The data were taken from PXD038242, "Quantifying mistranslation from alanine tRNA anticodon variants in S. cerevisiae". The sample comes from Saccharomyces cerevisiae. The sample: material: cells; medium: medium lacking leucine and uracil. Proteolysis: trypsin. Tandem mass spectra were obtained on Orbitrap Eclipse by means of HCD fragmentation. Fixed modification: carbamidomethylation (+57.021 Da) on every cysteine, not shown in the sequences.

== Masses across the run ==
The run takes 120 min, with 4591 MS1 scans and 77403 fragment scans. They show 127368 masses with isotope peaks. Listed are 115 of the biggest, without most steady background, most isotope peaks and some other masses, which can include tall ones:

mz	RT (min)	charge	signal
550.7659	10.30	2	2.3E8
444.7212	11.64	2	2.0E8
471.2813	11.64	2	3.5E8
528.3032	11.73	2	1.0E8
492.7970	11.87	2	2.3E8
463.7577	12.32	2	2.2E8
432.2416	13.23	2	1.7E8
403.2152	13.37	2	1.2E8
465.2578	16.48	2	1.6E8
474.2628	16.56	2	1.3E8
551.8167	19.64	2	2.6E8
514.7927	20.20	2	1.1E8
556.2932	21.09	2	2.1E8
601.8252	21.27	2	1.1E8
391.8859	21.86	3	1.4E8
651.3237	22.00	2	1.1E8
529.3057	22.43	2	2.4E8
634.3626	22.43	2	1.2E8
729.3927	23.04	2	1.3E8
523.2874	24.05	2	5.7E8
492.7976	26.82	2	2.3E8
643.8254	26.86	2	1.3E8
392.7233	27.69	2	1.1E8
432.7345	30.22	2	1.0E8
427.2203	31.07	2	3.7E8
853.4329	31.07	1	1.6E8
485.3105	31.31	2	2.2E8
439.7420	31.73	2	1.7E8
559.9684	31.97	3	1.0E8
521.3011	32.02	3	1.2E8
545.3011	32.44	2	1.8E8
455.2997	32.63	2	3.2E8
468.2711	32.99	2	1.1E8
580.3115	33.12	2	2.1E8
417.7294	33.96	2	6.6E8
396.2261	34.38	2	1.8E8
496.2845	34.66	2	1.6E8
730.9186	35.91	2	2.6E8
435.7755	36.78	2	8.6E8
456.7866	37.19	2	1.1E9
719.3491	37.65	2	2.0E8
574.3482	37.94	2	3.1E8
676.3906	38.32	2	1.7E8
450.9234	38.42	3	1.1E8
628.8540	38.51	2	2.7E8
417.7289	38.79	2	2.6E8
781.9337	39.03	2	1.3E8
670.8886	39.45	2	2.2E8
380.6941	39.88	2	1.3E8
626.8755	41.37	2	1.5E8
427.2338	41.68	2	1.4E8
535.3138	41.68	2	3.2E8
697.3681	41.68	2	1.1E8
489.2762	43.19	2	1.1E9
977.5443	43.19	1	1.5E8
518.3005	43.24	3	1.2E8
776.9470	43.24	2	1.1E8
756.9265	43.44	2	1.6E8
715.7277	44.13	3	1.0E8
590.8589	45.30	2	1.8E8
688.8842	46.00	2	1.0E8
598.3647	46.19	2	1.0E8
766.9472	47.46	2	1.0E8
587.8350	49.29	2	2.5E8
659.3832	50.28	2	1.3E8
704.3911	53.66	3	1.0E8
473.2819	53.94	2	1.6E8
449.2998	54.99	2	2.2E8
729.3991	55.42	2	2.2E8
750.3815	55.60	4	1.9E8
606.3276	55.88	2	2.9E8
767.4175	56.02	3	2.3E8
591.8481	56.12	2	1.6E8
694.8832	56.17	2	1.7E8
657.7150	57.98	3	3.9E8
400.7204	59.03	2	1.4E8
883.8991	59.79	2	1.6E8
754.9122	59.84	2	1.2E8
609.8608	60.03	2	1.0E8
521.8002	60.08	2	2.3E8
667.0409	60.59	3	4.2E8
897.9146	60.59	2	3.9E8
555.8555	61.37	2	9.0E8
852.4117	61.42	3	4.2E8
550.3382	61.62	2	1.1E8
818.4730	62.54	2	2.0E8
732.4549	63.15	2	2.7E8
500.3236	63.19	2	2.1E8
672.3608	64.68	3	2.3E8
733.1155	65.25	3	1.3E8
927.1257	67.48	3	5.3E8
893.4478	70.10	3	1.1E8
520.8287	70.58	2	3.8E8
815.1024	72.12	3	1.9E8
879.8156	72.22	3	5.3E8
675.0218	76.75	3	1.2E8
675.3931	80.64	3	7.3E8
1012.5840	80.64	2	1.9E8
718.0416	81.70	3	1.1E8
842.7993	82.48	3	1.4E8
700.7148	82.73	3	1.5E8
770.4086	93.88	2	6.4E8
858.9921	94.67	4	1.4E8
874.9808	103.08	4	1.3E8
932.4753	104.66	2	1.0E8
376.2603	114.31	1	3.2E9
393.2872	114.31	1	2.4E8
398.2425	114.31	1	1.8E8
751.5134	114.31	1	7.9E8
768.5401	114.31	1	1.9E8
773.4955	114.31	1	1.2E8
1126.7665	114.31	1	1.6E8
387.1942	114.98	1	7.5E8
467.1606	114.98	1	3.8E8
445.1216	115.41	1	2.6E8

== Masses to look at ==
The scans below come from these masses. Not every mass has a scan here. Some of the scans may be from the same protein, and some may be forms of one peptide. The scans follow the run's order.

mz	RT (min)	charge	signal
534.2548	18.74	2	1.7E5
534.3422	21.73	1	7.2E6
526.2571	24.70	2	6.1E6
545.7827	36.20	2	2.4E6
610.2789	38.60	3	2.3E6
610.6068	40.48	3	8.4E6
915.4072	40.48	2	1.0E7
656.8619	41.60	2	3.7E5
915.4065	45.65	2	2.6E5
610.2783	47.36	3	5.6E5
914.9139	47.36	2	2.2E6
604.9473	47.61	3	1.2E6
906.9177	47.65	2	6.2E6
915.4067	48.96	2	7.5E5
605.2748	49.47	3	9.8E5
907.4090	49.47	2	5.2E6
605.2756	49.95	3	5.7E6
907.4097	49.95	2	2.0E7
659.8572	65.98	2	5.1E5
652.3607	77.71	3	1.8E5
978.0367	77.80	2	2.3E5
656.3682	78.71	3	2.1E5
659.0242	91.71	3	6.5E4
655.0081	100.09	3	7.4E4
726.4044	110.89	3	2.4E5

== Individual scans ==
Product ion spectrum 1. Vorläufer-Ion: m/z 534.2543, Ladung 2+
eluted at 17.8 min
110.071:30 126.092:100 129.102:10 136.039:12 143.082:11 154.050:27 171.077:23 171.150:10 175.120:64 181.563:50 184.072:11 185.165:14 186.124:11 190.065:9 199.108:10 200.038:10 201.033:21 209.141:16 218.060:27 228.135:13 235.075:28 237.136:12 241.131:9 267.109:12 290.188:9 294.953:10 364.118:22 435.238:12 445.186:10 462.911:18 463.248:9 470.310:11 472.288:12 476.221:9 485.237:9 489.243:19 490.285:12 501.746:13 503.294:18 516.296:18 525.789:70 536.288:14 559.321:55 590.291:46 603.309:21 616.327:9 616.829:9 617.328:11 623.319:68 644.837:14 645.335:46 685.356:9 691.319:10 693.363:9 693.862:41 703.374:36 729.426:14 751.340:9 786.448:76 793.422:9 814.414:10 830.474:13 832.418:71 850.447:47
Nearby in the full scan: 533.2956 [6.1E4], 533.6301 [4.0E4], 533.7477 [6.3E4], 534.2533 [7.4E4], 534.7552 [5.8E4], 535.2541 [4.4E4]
Fragment matches:
175.120: y1
435.238: y3
536.288: y4
623.319: y5
793.422: y6
850.447: y7
218.060: b2
445.186: b4
472.288: y4-CH4SO
559.321: y5-CH4SO
729.426: y6-CH4SO
786.448: y7-CH4SO
190.065: a2
126.092: imm(K(ac)-NH3)
Match: GCGK(ac)STLM(ox)R [firm, 99%]

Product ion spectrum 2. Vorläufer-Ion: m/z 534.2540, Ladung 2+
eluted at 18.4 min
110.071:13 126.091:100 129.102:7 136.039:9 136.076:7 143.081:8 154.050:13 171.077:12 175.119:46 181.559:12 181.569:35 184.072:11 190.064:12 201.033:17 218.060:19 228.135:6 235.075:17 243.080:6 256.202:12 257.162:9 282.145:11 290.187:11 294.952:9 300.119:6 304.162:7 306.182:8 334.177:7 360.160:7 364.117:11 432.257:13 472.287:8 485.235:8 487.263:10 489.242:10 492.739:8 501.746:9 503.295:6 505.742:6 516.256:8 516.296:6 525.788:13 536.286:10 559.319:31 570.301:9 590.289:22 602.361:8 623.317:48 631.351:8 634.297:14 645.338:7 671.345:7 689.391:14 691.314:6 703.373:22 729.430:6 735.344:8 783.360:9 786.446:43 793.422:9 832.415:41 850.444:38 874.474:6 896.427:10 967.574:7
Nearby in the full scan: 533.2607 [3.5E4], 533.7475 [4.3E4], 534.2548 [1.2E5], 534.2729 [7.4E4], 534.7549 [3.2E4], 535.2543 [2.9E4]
The same precursor as scan 1. Shared peaks include scan 1's b2, y1, y4, y5, y6 and y7.
Fragment matches:
175.119: y1
536.286: y4
623.317: y5
793.422: y6
850.444: y7
505.742: y8++
218.060: b2
472.287: y4-CH4SO
559.319: y5-CH4SO
729.430: y6-CH4SO
786.446: y7-CH4SO
190.064: a2
126.091: imm(K(ac)-NH3)
Match: GCGK(ac)STLM(ox)R [firm, 99%]

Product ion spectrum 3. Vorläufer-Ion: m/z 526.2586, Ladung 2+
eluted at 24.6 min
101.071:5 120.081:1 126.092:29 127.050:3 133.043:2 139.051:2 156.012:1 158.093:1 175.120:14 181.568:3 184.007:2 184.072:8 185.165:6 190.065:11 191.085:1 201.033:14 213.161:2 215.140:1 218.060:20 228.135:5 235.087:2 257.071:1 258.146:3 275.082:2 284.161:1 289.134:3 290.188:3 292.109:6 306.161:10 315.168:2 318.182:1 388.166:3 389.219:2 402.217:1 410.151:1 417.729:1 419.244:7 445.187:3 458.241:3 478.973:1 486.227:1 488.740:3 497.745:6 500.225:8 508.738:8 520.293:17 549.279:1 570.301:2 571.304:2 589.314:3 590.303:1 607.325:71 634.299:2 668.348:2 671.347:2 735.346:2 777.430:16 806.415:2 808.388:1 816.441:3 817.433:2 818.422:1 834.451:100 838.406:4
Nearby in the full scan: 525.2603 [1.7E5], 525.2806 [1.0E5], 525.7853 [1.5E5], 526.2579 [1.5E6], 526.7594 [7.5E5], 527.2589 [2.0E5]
Compared with scan 2, the neutral mass is about 15.99 Da lighter. Shared peaks include scan 2's b2 and y1. Shifted by that mass, divided by the ion's charge: that scan's y4 to 520.293, y5 to 607.325, y6 to 777.430, y7 to 834.451, y8++ to 497.745.
Fragment matches:
175.120: y1
306.161: y2
419.244: y3
520.293: y4
607.325: y5
777.430: y6
389.219: y6++
834.451: y7
417.729: y7++
497.745: y8++
218.060: b2
275.082: b3
445.187: b4
158.093: y1-NH3
289.134: y2-NH3
402.217: y3-NH3
589.314: y5-H2O
590.303: y5-NH3
816.441: y7-H2O
817.433: y7-NH3
488.740: y8-H2O++
257.071: b3-H2O
190.065: a2
215.140: internal-TL
228.135: internal-GK(ac)
258.146: internal-K(ac)S
315.168: internal-GK(ac)S
388.166: internal-CGK(ac)
126.092: imm(K(ac)-NH3)
133.043: imm(C(cam))
Match: GCGK(ac)STLMR [firm, 99%]

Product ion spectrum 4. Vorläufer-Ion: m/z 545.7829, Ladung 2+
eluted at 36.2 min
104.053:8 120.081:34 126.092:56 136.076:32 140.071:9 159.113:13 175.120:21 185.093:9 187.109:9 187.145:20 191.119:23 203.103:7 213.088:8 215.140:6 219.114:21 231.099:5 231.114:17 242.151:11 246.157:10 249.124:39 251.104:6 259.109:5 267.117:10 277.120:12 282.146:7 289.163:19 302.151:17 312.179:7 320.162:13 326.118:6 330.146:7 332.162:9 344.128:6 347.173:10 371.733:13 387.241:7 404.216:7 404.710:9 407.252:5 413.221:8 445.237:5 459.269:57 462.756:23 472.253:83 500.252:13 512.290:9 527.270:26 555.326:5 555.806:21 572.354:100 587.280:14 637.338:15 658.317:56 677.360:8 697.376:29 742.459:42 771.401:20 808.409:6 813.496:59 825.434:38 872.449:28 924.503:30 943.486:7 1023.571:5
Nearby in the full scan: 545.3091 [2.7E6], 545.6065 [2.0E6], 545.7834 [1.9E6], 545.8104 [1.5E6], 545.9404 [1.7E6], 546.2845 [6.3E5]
Fragment matches:
175.120: y1
246.157: y2
472.253: y4
587.280: y5
658.317: y6
771.401: y7
872.449: y8
943.486: y9
219.114: b2
320.162: b3
302.151: b3-H2O
191.119: a2
120.081: imm(F)
Match: FATIADPEAR [firm, 99%]

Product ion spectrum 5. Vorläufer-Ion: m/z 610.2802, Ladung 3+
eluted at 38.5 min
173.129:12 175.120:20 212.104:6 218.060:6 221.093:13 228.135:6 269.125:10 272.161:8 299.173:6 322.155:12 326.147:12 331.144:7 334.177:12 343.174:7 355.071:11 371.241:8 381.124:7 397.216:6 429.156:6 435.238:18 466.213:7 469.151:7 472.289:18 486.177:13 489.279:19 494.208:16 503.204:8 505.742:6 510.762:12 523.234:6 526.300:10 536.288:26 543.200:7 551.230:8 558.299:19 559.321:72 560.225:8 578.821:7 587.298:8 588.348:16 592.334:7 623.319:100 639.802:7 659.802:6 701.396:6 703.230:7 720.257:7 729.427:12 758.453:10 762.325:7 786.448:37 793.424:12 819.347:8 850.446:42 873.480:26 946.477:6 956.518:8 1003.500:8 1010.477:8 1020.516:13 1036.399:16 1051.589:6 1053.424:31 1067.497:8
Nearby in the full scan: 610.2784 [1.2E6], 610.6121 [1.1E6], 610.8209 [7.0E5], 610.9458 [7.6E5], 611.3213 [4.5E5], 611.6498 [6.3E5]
Against scan 1, the neutral mass is about 761.32 Da heavier. Recurring here: that scan's y1, y3, y4, y5, y6 and y7.
Fragment matches:
175.120: y1
322.155: y2
435.238: y3
536.288: y4
623.319: y5
793.424: y6
397.216: y6++
850.446: y7
1010.477: y8
505.742: y8++
1067.497: y9
639.802: y11++
221.093: b2
334.177: b3
494.208: b4
551.230: b5
762.325: b7
819.347: b8
1036.399: b10
371.241: y3-CH4SO
472.289: y4-CH4SO
559.321: y5-CH4SO
729.427: y6-CH4SO
786.448: y7-CH4SO
946.477: y8-CH4SO
1003.500: y9-CH4SO
659.802: y12-NH3++
466.213: a4
523.234: a5
269.125: internal-GPN
326.147: internal-GPNG
331.144: internal-GIC
429.156: internal-CGPN
486.177: internal-PNGCG
Match: YGICGPNGCGK(ac)STLM(ox)R [firm, 99%]

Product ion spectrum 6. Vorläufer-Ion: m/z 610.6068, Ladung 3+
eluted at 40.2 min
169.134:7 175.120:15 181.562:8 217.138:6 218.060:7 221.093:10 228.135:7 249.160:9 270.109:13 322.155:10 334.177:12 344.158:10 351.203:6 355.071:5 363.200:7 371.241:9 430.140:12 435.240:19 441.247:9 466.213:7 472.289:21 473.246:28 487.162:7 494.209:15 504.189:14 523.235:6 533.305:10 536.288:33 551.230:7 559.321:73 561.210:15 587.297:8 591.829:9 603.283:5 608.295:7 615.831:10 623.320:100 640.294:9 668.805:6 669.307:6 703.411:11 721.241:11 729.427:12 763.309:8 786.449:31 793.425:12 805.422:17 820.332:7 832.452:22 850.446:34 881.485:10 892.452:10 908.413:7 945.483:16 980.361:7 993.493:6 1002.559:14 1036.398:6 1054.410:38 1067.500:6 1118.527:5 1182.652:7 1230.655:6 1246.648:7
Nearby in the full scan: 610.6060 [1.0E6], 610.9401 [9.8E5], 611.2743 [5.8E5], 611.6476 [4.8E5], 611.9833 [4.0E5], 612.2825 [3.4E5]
Compared with scan 5, the neutral mass is about 0.98 Da heavier. Shared peaks include scan 5's y1, y2, y3, y4, y5, y6, y7 and y9. Moved by the same mass, divided by the ion's charge: that scan's b7 to 763.309, b8 to 820.332, y11++ to 640.294.
Fragment matches:
175.120: y1
322.155: y2
435.240: y3
536.288: y4
623.320: y5
793.425: y6
850.446: y7
1067.500: y9
640.294: y11++
668.805: y12++
221.093: b2
334.177: b3
494.209: b4
551.230: b5
763.309: b7
820.332: b8
980.361: b9
371.241: y3-CH4SO
472.289: y4-CH4SO
559.321: y5-CH4SO
729.427: y6-CH4SO
786.449: y7-CH4SO
1118.527: y10-CH4SO
608.295: y11-CH4SO++
466.213: a4
523.235: a5
270.109: internal-GPN(deam)
430.140: internal-CGPN(deam)
487.162: internal-PN(deam)GCG
669.307: y12++ isotope
Match: YGICGPN(deam)GCGK(ac)STLM(ox)R [good, 90%]

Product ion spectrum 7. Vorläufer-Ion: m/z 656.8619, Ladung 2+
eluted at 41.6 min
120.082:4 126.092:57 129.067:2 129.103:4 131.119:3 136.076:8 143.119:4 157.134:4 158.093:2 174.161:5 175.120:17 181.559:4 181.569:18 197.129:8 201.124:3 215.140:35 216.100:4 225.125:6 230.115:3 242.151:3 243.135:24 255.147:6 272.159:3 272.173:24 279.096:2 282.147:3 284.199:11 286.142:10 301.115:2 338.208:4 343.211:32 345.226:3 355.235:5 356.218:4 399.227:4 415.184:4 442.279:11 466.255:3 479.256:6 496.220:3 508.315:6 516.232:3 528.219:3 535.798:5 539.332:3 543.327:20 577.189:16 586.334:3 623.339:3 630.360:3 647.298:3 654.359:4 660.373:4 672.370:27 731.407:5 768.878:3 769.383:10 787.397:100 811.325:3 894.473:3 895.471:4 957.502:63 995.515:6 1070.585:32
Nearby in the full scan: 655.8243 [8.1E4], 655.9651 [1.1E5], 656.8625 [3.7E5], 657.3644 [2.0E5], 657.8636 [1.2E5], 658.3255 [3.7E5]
Fragment matches:
175.120: y1
272.173: y2
343.211: y3
442.279: y4
543.327: y5
672.370: y6
787.397: y7
957.502: y8
479.256: y8++
1070.585: y9
535.798: y9++
243.135: b2
356.218: b3
158.093: y1-NH3
255.147: y2-NH3
654.359: y6-H2O
769.383: y7-H2O
225.125: b2-H2O
338.208: b3-H2O
508.315: b4-H2O
623.339: b5-H2O
215.140: a2
201.124: internal-TV
272.159: internal-TVA
284.199: internal-LK(ac)
286.142: internal-K(ac)D
399.227: internal-LK(ac)D
415.184: internal-K(ac)DE
516.232: internal-K(ac)DET
126.092: imm(K(ac)-NH3)
143.119: imm(K(ac))
Match: ELLK(ac)DETVAPR [firm, 99%]

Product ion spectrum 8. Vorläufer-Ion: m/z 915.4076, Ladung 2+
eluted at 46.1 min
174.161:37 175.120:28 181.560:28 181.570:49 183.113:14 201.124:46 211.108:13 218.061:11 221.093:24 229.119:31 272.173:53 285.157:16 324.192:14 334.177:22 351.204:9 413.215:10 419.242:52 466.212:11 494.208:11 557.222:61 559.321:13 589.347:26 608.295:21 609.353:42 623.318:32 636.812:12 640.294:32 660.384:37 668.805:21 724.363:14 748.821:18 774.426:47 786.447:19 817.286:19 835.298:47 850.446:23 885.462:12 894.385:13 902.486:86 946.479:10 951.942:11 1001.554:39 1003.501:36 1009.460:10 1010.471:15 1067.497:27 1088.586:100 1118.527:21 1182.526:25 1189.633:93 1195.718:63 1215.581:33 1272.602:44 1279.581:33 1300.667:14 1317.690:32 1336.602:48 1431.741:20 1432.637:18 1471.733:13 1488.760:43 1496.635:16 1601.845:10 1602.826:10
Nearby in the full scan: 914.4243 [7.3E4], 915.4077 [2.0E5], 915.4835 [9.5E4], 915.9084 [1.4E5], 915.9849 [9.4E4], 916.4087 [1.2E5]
Fragment matches: no assignments
Match: none found

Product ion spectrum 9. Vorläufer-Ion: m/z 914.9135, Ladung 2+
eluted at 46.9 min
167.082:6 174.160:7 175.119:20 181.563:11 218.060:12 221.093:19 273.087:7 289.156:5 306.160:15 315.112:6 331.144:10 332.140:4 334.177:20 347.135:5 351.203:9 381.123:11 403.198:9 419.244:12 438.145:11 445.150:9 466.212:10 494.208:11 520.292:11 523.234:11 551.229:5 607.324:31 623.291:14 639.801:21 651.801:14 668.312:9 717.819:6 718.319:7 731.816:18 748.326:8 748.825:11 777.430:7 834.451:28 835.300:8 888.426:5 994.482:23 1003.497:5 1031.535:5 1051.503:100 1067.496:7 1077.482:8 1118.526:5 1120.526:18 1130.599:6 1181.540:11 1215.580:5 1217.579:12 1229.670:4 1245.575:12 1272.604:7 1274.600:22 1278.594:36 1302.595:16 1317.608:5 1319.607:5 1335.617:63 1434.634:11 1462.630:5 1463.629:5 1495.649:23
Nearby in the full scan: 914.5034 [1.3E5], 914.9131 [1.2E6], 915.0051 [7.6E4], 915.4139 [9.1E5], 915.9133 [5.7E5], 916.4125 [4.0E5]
The same neutral mass as scan 5, in a different charge state, but 8 min later. A modification may sit on another residue here, which would move the fragments between the two sites. Recurring here: scan 5's b2, b3, b4, b5, y1 and y11++.
Fragment matches:
175.119: y1
306.160: y2
419.244: y3
520.292: y4
607.324: y5
777.430: y6
834.451: y7
994.482: y8
1051.503: y9
1278.594: y11
639.801: y11++
1335.617: y12
668.312: y12++
1495.649: y13
748.326: y13++
221.093: b2
334.177: b3
494.208: b4
551.229: b5
1317.608: y12-H2O
466.212: a4
523.234: a5
218.060: internal-CG
331.144: internal-GIC
445.150: internal-CGP(ox)N
748.825: y13++ isotope
Match: YGICGP(ox)NGCGK(ac)STLMR [firm, 99%]

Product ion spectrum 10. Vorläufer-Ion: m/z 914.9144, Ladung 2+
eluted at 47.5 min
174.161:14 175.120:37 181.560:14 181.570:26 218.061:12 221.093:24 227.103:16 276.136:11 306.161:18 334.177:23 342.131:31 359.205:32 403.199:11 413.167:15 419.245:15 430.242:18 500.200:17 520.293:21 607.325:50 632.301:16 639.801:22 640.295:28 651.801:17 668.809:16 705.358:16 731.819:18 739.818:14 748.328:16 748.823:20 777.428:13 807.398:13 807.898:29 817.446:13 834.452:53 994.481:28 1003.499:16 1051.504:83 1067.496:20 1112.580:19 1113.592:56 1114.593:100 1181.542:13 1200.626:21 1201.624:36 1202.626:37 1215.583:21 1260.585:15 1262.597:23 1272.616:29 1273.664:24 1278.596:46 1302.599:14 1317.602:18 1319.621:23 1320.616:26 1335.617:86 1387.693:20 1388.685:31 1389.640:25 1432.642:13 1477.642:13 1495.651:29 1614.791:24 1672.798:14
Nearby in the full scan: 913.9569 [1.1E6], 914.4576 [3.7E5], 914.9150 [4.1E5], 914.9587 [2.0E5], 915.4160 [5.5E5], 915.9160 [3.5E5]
The same precursor as scan 9. The peaks in common include that scan's y7, y8, y9, y11, y11++, y12, y13 and y13++.
Fragment matches:
175.120: y1
306.161: y2
419.245: y3
520.293: y4
607.325: y5
777.428: y6
834.452: y7
994.481: y8
1051.504: y9
1278.596: y11
639.801: y11++
1335.617: y12
1495.651: y13
748.328: y13++
221.093: b2
334.177: b3
1260.585: y11-H2O
1317.602: y12-H2O
1477.642: y13-H2O
739.818: y13-NH3++
748.823: y13++ isotope
Match: YGICGP(ox)NGCGK(ac)STLMR [firm, 99%]

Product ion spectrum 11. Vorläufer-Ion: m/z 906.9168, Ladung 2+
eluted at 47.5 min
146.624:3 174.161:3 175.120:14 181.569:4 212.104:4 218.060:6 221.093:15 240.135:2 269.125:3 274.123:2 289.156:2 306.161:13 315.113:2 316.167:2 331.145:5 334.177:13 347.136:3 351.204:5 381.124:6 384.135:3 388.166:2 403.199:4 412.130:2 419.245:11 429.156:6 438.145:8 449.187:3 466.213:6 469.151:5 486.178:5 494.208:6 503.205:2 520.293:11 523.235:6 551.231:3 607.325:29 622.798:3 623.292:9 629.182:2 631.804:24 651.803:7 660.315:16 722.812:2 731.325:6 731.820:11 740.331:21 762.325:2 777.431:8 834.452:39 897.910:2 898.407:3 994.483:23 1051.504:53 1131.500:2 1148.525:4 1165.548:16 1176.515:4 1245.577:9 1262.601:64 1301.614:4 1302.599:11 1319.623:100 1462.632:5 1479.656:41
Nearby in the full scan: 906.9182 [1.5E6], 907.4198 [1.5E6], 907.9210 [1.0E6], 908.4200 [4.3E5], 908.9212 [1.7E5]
Compared with scan 9, the neutral mass is about 15.99 Da lighter. The peaks in common include scan 9's y2, y3, y4, y5, y6, y7, y8 and y9. Shifted by that mass, divided by the ion's charge: that scan's y11 to 1262.601, y11++ to 631.804, y12 to 1319.623, y12++ to 660.315, y13 to 1479.656.
Fragment matches:
175.120: y1
306.161: y2
419.245: y3
520.293: y4
607.325: y5
777.431: y6
834.452: y7
994.483: y8
1051.504: y9
1165.548: y10
1262.601: y11
631.804: y11++
1319.623: y12
660.315: y12++
1479.656: y13
740.331: y13++
221.093: b2
334.177: b3
494.208: b4
551.231: b5
762.325: b7
1148.525: y10-NH3
1245.577: y11-NH3
622.798: y11-H2O++
623.292: y11-NH3++
1301.614: y12-H2O
1302.599: y12-NH3
651.803: y12-NH3++
1462.632: y13-NH3
731.325: y13-H2O++
731.820: y13-NH3++
316.167: b3-H2O
466.213: a4
523.235: a5
897.910: precursor-H2O++
898.407: precursor-NH3++
212.104: internal-PN
218.060: internal-CG
269.125: internal-GPN
274.123: internal-IC
315.113: internal-CGP
331.145: internal-GIC
388.166: internal-CGK(ac)
429.156: internal-CGPN
486.178: internal-PNGCG
Match: YGICGPNGCGK(ac)STLMR [firm, 99%]

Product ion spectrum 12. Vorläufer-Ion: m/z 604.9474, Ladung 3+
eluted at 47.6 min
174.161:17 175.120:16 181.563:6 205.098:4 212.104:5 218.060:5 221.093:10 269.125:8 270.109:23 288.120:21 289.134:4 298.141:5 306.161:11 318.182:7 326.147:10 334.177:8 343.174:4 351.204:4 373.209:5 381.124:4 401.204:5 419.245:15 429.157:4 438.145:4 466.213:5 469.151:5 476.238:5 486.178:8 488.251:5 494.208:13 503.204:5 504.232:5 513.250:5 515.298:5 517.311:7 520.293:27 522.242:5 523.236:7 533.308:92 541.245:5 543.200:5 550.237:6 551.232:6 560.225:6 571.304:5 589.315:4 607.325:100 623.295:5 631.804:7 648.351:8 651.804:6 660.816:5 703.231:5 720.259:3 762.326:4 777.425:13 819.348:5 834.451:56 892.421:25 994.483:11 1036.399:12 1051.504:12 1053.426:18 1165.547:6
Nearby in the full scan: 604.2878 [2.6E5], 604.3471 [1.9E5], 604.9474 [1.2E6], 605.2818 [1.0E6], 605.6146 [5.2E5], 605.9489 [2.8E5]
The same neutral mass as scan 11, in a different charge state and at about the same time. The peaks in common include that scan's y4, y5, y6, y7, y8, y9, y10 and y11++.
Fragment matches:
175.120: y1
306.161: y2
419.245: y3
520.293: y4
607.325: y5
777.425: y6
834.451: y7
994.483: y8
1051.504: y9
1165.547: y10
631.804: y11++
221.093: b2
334.177: b3
494.208: b4
551.232: b5
762.326: b7
819.348: b8
1036.399: b10
289.134: y2-NH3
589.315: y5-H2O
623.295: y11-NH3++
651.804: y12-NH3++
466.213: a4
523.236: a5
212.104: internal-PN
218.060: internal-CG
269.125: internal-GPN
326.147: internal-GPNG
429.157: internal-CGPN
486.178: internal-PNGCG
Match: YGICGPNGCGK(ac)STLMR [firm, 99%]
Apparently also in the isolation window: DSLDEMTQLR/2 at m/z 604.29, with y4 517.311, b5 560.225, y5 648.351, y7 892.421

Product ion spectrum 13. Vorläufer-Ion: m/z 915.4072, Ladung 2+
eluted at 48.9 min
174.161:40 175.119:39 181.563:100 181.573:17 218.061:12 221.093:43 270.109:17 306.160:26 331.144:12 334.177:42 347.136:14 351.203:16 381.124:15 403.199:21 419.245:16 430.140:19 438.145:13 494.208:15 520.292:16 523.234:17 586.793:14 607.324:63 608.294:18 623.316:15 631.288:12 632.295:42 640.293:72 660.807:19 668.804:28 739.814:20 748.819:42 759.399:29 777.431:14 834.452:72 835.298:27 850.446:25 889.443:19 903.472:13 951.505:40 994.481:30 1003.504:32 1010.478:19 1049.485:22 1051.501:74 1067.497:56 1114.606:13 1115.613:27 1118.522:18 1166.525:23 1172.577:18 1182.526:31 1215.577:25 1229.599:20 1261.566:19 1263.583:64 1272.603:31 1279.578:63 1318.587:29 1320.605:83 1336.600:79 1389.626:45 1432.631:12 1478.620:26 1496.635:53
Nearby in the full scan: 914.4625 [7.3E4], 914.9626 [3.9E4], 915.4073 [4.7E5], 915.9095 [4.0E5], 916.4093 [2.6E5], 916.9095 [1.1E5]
Fragment matches:
175.119: y1
623.316: y5
1182.526: y10
1279.578: y11
640.293: y11++
1336.600: y12
668.804: y12++
1496.635: y13
748.819: y13++
221.093: b2
334.177: b3
494.208: b4
1215.577: y11-CH4SO
1261.566: y11-H2O
608.294: y11-CH4SO++
631.288: y11-H2O++
1272.603: y12-CH4SO
1318.587: y12-H2O
1432.631: y13-CH4SO
1478.620: y13-H2O
739.814: y13-H2O++
331.144: internal-GIC
Match: YGICGPNGCGK(carb)STLM(ox)R [speculative, 20%]; YGICGP(ox)NGCGK(carb)STLMR [speculative, 10%]
The peaks do not settle the modification site.

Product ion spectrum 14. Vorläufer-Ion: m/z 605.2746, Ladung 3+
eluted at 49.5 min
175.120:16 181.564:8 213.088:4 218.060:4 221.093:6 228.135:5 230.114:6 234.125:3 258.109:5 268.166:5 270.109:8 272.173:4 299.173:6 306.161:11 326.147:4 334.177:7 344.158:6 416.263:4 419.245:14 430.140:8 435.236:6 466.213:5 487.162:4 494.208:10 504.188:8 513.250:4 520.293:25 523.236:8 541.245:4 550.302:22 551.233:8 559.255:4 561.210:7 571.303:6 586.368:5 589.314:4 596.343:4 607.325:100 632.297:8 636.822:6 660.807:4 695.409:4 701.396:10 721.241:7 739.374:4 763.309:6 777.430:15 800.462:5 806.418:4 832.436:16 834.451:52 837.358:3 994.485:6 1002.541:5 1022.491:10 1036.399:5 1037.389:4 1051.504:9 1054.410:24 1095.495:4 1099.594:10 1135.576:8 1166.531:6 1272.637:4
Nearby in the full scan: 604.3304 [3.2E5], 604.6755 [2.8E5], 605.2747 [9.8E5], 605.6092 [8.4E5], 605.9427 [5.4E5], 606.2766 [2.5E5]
Against scan 12, the neutral mass is about 0.98 Da heavier. Recurring here: that scan's y2, y3, y4, y5, y6, y7, y8 and y9. Moved by the same mass, divided by the ion's charge: scan 12's b7 to 763.309, b10 to 1037.389, y10 to 1166.531, y11++ to 632.297.
Fragment matches:
175.120: y1
306.161: y2
419.245: y3
520.293: y4
607.325: y5
777.430: y6
834.451: y7
994.485: y8
1051.504: y9
1166.531: y10
632.297: y11++
660.807: y12++
221.093: b2
334.177: b3
494.208: b4
551.233: b5
763.309: b7
1037.389: b10
589.314: y5-H2O
466.213: a4
523.236: a5
213.088: internal-PN(deam)
218.060: internal-CG
228.135: internal-GK(ac)
270.109: internal-GPN(deam)
430.140: internal-CGPN(deam)
487.162: internal-PN(deam)GCG
Match: YGICGPN(deam)GCGK(ac)STLMR [good, 90%]

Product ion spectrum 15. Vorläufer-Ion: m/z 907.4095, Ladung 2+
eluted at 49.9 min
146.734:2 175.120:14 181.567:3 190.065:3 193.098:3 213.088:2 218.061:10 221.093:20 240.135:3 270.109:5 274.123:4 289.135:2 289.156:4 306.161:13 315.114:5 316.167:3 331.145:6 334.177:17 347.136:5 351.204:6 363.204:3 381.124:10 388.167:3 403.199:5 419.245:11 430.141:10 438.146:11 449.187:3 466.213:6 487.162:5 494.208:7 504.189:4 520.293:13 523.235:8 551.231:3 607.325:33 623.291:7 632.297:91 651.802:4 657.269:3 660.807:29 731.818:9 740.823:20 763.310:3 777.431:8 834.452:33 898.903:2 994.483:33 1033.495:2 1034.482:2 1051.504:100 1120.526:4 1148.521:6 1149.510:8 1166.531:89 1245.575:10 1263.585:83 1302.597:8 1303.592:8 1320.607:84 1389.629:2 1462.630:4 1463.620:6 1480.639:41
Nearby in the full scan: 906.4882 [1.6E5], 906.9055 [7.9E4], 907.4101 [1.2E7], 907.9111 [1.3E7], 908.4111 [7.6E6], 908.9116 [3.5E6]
Against scan 12, this peptide measures about 0.98 Da heavier. The peaks in common include that scan's b3, b4, b5, y1, y2, y3, y4 and y5. Shifted by that mass, divided by the ion's charge: scan 12's y11++ to 632.297.
Fragment matches:
175.120: y1
306.161: y2
419.245: y3
520.293: y4
607.325: y5
632.297: y11++
1320.607: y12
660.807: y12++
1480.639: y13
740.823: y13++
221.093: b2
334.177: b3
494.208: b4
551.231: b5
289.135: y2-NH3
1034.482: y9-H2O
1149.510: y10-NH3
1245.575: y11-H2O
623.291: y11-H2O++
1302.597: y12-H2O
1303.592: y12-NH3
651.802: y12-H2O++
1462.630: y13-H2O
1463.620: y13-NH3
731.818: y13-H2O++
316.167: b3-H2O
193.098: a2
466.213: a4
523.235: a5
898.903: precursor-NH3++
190.065: internal-CG-CO
218.061: internal-CG
274.123: internal-IC
315.114: internal-CGP
331.145: internal-GIC
388.167: internal-GICG
Match: YGICGPNGCGK(carb)STLMR [good, 85%]

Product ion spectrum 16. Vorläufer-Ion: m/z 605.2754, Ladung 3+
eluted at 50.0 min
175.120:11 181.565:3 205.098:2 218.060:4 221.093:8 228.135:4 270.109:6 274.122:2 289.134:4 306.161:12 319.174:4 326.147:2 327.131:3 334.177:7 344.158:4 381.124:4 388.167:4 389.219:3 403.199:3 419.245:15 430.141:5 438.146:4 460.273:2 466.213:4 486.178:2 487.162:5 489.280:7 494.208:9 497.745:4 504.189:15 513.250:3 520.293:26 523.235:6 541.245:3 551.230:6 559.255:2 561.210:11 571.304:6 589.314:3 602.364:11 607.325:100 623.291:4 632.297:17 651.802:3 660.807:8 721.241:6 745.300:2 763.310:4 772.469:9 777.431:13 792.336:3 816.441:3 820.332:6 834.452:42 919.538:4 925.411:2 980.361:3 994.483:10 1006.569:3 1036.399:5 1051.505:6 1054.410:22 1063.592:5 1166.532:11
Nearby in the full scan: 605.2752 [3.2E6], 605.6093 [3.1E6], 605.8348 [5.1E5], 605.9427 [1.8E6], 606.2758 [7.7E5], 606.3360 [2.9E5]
The same neutral mass as scan 15, at another charge and at about the same time. Shared peaks include scan 15's b5, y1, y2, y3, y4, y5, y11++ and y12++.
Fragment matches:
175.120: y1
306.161: y2
419.245: y3
520.293: y4
607.325: y5
632.297: y11++
660.807: y12++
221.093: b2
334.177: b3
494.208: b4
551.230: b5
1036.399: b10
289.134: y2-NH3
589.314: y5-H2O
623.291: y11-H2O++
651.802: y12-H2O++
745.300: b7-NH3
466.213: a4
523.235: a5
218.060: internal-CG
274.122: internal-IC
326.147: internal-GPNG
388.167: internal-GICG
486.178: internal-PNGCG
Match: YGICGPNGCGK(carb)STLMR [good, 90%]

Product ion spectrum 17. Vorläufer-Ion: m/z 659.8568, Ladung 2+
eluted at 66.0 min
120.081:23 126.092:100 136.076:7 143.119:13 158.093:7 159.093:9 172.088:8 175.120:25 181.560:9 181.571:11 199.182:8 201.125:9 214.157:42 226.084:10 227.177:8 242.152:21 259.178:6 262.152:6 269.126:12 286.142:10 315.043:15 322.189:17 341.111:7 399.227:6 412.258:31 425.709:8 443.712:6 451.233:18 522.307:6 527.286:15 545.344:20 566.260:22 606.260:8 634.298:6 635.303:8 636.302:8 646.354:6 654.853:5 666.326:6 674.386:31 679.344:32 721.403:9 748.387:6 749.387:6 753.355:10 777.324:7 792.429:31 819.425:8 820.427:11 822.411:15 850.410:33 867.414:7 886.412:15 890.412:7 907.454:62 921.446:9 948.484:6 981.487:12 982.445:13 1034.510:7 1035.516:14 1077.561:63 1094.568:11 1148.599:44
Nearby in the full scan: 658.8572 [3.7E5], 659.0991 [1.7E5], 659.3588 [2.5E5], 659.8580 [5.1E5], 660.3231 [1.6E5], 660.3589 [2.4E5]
Fragment matches:
175.120: y1
322.189: y2
451.233: y3
566.260: y4
679.344: y5
792.429: y6
907.454: y7
1077.561: y8
1148.599: y9
242.152: b2
412.258: b3
527.286: b4
158.093: y1-NH3
143.119: a1
214.157: a2
199.182: internal-IL-CO
227.177: internal-IL
286.142: internal-K(ac)D
399.227: internal-K(ac)DI
120.081: imm(F)
126.092: imm(K(ac)-NH3)
Match: K(ac)AK(ac)DILDEFR [good, 90%]

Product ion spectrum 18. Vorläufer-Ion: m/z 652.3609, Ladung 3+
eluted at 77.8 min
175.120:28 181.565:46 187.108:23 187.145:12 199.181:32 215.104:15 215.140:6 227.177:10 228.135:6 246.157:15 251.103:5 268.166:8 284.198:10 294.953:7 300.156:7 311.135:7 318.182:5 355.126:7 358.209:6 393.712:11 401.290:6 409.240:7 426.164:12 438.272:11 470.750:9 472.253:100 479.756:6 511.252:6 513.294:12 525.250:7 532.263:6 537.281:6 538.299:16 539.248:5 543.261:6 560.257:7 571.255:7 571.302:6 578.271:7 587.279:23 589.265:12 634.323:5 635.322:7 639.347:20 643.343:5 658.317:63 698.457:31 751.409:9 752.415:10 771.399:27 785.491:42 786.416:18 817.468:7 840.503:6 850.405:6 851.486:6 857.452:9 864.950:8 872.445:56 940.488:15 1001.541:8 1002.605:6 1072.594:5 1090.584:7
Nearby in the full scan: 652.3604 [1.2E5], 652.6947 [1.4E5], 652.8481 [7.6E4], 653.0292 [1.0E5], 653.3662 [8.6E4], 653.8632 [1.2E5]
Against scan 4, the neutral mass is about 864.51 Da heavier. The peaks in common include scan 4's y1, y2, y4, y5, y6, y7 and y8.
Fragment matches:
175.120: y1
246.157: y2
472.253: y4
587.279: y5
658.317: y6
771.399: y7
872.445: y8
864.950: y16++
227.177: b2
199.181: a2
268.166: internal-LPG
300.156: internal-IAD
438.272: internal-PGLK(ac)
639.347: internal-PGLK(ac)SN
Match: LLPGLK(ac)SNFATIADPEAR [good, 90%]

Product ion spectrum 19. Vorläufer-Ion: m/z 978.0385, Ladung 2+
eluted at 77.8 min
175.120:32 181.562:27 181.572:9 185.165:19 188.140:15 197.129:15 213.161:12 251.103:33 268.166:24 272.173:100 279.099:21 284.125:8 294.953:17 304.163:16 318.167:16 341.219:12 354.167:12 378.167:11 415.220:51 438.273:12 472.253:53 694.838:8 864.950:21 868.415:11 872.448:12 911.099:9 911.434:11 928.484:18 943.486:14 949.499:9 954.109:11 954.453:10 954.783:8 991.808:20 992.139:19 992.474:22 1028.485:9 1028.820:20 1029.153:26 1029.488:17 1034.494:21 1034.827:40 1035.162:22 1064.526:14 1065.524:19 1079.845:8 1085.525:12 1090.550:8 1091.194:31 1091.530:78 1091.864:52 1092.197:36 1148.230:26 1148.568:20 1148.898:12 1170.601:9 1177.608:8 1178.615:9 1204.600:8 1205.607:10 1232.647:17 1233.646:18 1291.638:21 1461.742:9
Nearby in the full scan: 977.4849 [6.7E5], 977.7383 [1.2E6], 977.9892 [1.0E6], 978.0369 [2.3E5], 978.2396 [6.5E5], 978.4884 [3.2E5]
The same neutral mass as scan 18, in a different charge state and at about the same time. The peaks in common include that scan's y1, y4, y8 and y16++.
Fragment matches:
175.120: y1
472.253: y4
872.448: y8
943.486: y9
1090.550: y10
1204.600: y11
1291.638: y12
1461.742: y13
864.950: y16++
1205.607: y11 isotope
Match: LLPGLK(ac)SNFATIADPEAR [good, 90%]

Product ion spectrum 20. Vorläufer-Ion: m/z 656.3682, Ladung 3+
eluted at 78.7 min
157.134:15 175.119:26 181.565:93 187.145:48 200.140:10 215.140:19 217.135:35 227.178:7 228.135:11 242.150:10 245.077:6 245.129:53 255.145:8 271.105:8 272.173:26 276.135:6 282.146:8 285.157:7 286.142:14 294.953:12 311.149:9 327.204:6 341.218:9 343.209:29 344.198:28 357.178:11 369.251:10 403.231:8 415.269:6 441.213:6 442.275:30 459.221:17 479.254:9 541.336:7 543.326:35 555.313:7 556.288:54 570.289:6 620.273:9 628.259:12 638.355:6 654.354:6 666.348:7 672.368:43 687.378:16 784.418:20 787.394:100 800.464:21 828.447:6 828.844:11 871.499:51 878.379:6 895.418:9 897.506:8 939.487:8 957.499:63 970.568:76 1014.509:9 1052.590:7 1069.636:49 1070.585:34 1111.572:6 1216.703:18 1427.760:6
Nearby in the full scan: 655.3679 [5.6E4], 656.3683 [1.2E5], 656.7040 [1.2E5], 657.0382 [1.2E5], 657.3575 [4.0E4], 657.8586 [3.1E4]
Relative to scan 7, the neutral mass is about 654.37 Da heavier. The peaks in common include scan 7's y3, y4, y5, y6, y7, y8, y8++ and y9. Moved by the same mass: that scan's b2 to 897.506 (b8 here).
Fragment matches:
175.119: y1
272.173: y2
343.209: y3
442.275: y4
543.326: y5
672.368: y6
787.394: y7
957.499: y8
479.254: y8++
1070.585: y9
215.140: b2
541.336: b5
784.418: b7
897.506: b8
255.145: y2-NH3
654.354: y6-H2O
939.487: y8-H2O
638.355: b6-NH3
187.145: a2
200.140: internal-QV-CO
227.178: internal-LL
228.135: internal-QV
242.150: internal-LQ
245.077: internal-DE
286.142: internal-K(ac)D
327.204: internal-QVV
341.218: internal-LQV
357.178: internal-NEL
Match: TLQVVNELLK(ac)DETVAPR [firm, 99%]

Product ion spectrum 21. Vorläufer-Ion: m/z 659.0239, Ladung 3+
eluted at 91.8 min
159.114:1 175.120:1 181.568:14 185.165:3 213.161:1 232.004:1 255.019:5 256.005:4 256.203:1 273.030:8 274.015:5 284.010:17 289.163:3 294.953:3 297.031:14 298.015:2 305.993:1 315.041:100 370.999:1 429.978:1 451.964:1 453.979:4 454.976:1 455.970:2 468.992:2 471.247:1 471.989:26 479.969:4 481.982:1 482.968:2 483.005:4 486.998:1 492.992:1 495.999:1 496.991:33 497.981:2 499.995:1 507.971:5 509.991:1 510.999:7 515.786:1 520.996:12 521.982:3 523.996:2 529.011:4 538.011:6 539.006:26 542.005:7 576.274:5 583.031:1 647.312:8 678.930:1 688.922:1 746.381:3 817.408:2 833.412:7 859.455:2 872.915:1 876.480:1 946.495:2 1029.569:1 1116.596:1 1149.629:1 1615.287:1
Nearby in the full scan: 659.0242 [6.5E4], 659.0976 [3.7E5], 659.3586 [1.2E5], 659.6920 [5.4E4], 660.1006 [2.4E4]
Fragment matches:
175.120: y1
289.163: y2
576.274: y5
647.312: y6
746.381: y7
833.412: y8
946.495: y9
1116.596: y10
213.161: b2
471.247: b4
859.455: b7
1029.569: b8
185.165: a2
Match: VLEELFQK(ac)LSVATADNR [good, 90%]

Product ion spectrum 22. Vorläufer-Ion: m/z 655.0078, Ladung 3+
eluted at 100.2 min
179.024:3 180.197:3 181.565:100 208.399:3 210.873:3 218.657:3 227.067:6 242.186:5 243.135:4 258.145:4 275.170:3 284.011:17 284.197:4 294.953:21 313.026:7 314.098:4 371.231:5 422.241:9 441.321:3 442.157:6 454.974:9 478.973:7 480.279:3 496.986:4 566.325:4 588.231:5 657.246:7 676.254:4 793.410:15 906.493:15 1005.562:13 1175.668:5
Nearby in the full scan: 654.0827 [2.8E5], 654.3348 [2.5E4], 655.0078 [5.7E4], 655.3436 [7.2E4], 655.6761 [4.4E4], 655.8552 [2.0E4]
Fragment matches:
275.170: y2
422.241: y3
793.410: y6
906.493: y7
1005.562: y8
1175.668: y9
588.231: b5
258.145: y2-NH3
227.067: b2-H2O
314.098: b3-H2O
442.157: b4-H2O
657.246: b6-H2O
371.231: internal-SIK(ac)
Match: (ac)-SDSQQSIK(ac)VLEELFQK [good, 90%]

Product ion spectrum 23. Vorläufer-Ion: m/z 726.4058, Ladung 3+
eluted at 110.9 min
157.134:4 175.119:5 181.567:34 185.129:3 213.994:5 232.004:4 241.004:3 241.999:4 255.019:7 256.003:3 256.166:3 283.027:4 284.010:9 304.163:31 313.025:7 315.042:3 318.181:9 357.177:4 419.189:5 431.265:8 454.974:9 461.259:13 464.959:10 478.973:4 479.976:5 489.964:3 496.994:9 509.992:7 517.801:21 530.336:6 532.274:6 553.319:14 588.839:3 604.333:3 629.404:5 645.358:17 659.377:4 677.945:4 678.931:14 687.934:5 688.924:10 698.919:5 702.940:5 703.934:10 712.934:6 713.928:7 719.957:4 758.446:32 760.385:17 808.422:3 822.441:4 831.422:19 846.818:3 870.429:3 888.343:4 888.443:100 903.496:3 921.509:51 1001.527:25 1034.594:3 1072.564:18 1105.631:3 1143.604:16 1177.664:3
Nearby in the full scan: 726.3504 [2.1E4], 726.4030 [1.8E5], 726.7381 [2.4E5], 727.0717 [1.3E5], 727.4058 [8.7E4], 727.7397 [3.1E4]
Fragment matches:
175.119: y1
304.163: y2
419.189: y3
532.274: y4
645.358: y5
760.385: y6
831.422: y7
888.443: y8
1001.527: y9
1072.564: y10
1143.604: y11
318.181: b2
431.265: b3
530.336: b4
629.404: b5
758.446: b6
921.509: b7
461.259: b7++
1034.594: b8
517.801: b8++
1105.631: b9
553.319: b9++
588.839: b10++
870.429: y8-H2O
903.496: b7-H2O
157.134: internal-IA-CO
185.129: internal-IA
256.166: internal-IAA
357.177: internal-IGAD
Match: FK(ac)IVVEYIAAIGADLIDER [tentative, 60%]; (ac)-FKIVVEYIAAIGADLIDER [tentative, 40%]
The peaks do not settle the modification site.

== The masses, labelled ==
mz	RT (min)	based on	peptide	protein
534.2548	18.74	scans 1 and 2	GCGK(ac)STLM(ox)R	YEF3
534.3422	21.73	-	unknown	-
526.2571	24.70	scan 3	GCGK(ac)STLMR	YEF3
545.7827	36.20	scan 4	FATIADPEAR	YEF3 (or a close relative)
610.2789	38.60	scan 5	YGICGPNGCGK(ac)STLM(ox)R	YEF3
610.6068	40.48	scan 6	YGICGPN(deam)GCGK(ac)STLM(ox)R	YEF3
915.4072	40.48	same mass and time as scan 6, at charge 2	YGICGPN(deam)GCGK(ac)STLM(ox)R	YEF3
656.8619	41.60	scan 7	ELLK(ac)DETVAPR	YEF3
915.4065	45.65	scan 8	unknown	-
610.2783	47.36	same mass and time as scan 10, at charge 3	YGICGP(ox)NGCGK(ac)STLMR	YEF3
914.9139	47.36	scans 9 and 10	YGICGP(ox)NGCGK(ac)STLMR	YEF3
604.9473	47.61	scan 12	YGICGPNGCGK(ac)STLMR	YEF3
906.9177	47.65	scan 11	YGICGPNGCGK(ac)STLMR	YEF3
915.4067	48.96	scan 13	YGICGPNGCGK(carb)STLM(ox)R (only a guess)	YEF3, if the peptide is right
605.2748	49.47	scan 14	YGICGPN(deam)GCGK(ac)STLMR	YEF3
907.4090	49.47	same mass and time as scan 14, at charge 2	YGICGPN(deam)GCGK(ac)STLMR	YEF3
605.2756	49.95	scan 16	YGICGPNGCGK(carb)STLMR	YEF3
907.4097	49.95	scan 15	YGICGPNGCGK(carb)STLMR	YEF3
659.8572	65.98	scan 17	K(ac)AK(ac)DILDEFR	YEF3
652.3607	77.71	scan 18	LLPGLK(ac)SNFATIADPEAR	YEF3
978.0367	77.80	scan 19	LLPGLK(ac)SNFATIADPEAR	YEF3
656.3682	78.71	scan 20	TLQVVNELLK(ac)DETVAPR	YEF3
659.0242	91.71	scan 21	VLEELFQK(ac)LSVATADNR	YEF3
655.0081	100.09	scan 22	(ac)-SDSQQSIK(ac)VLEELFQK	YEF3
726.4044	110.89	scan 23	FK(ac)IVVEYIAAIGADLIDER (site uncertain)	YEF3

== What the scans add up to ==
- Scans 1, 2, 3, 4, 5, 6, 7, 9, 10, 11, 12, 14, 15, 16, 17, 18, 19, 20, 21, 22 and 23: 10 peptides of Elongation factor 3A (YEF3, P16521). These scans cover residues 2-26, 290-307, 341-376, 399-408 and 459-474 of its 1044 residues. 1 of the peptides could also come from a close relative. Scan 13 may belong here too.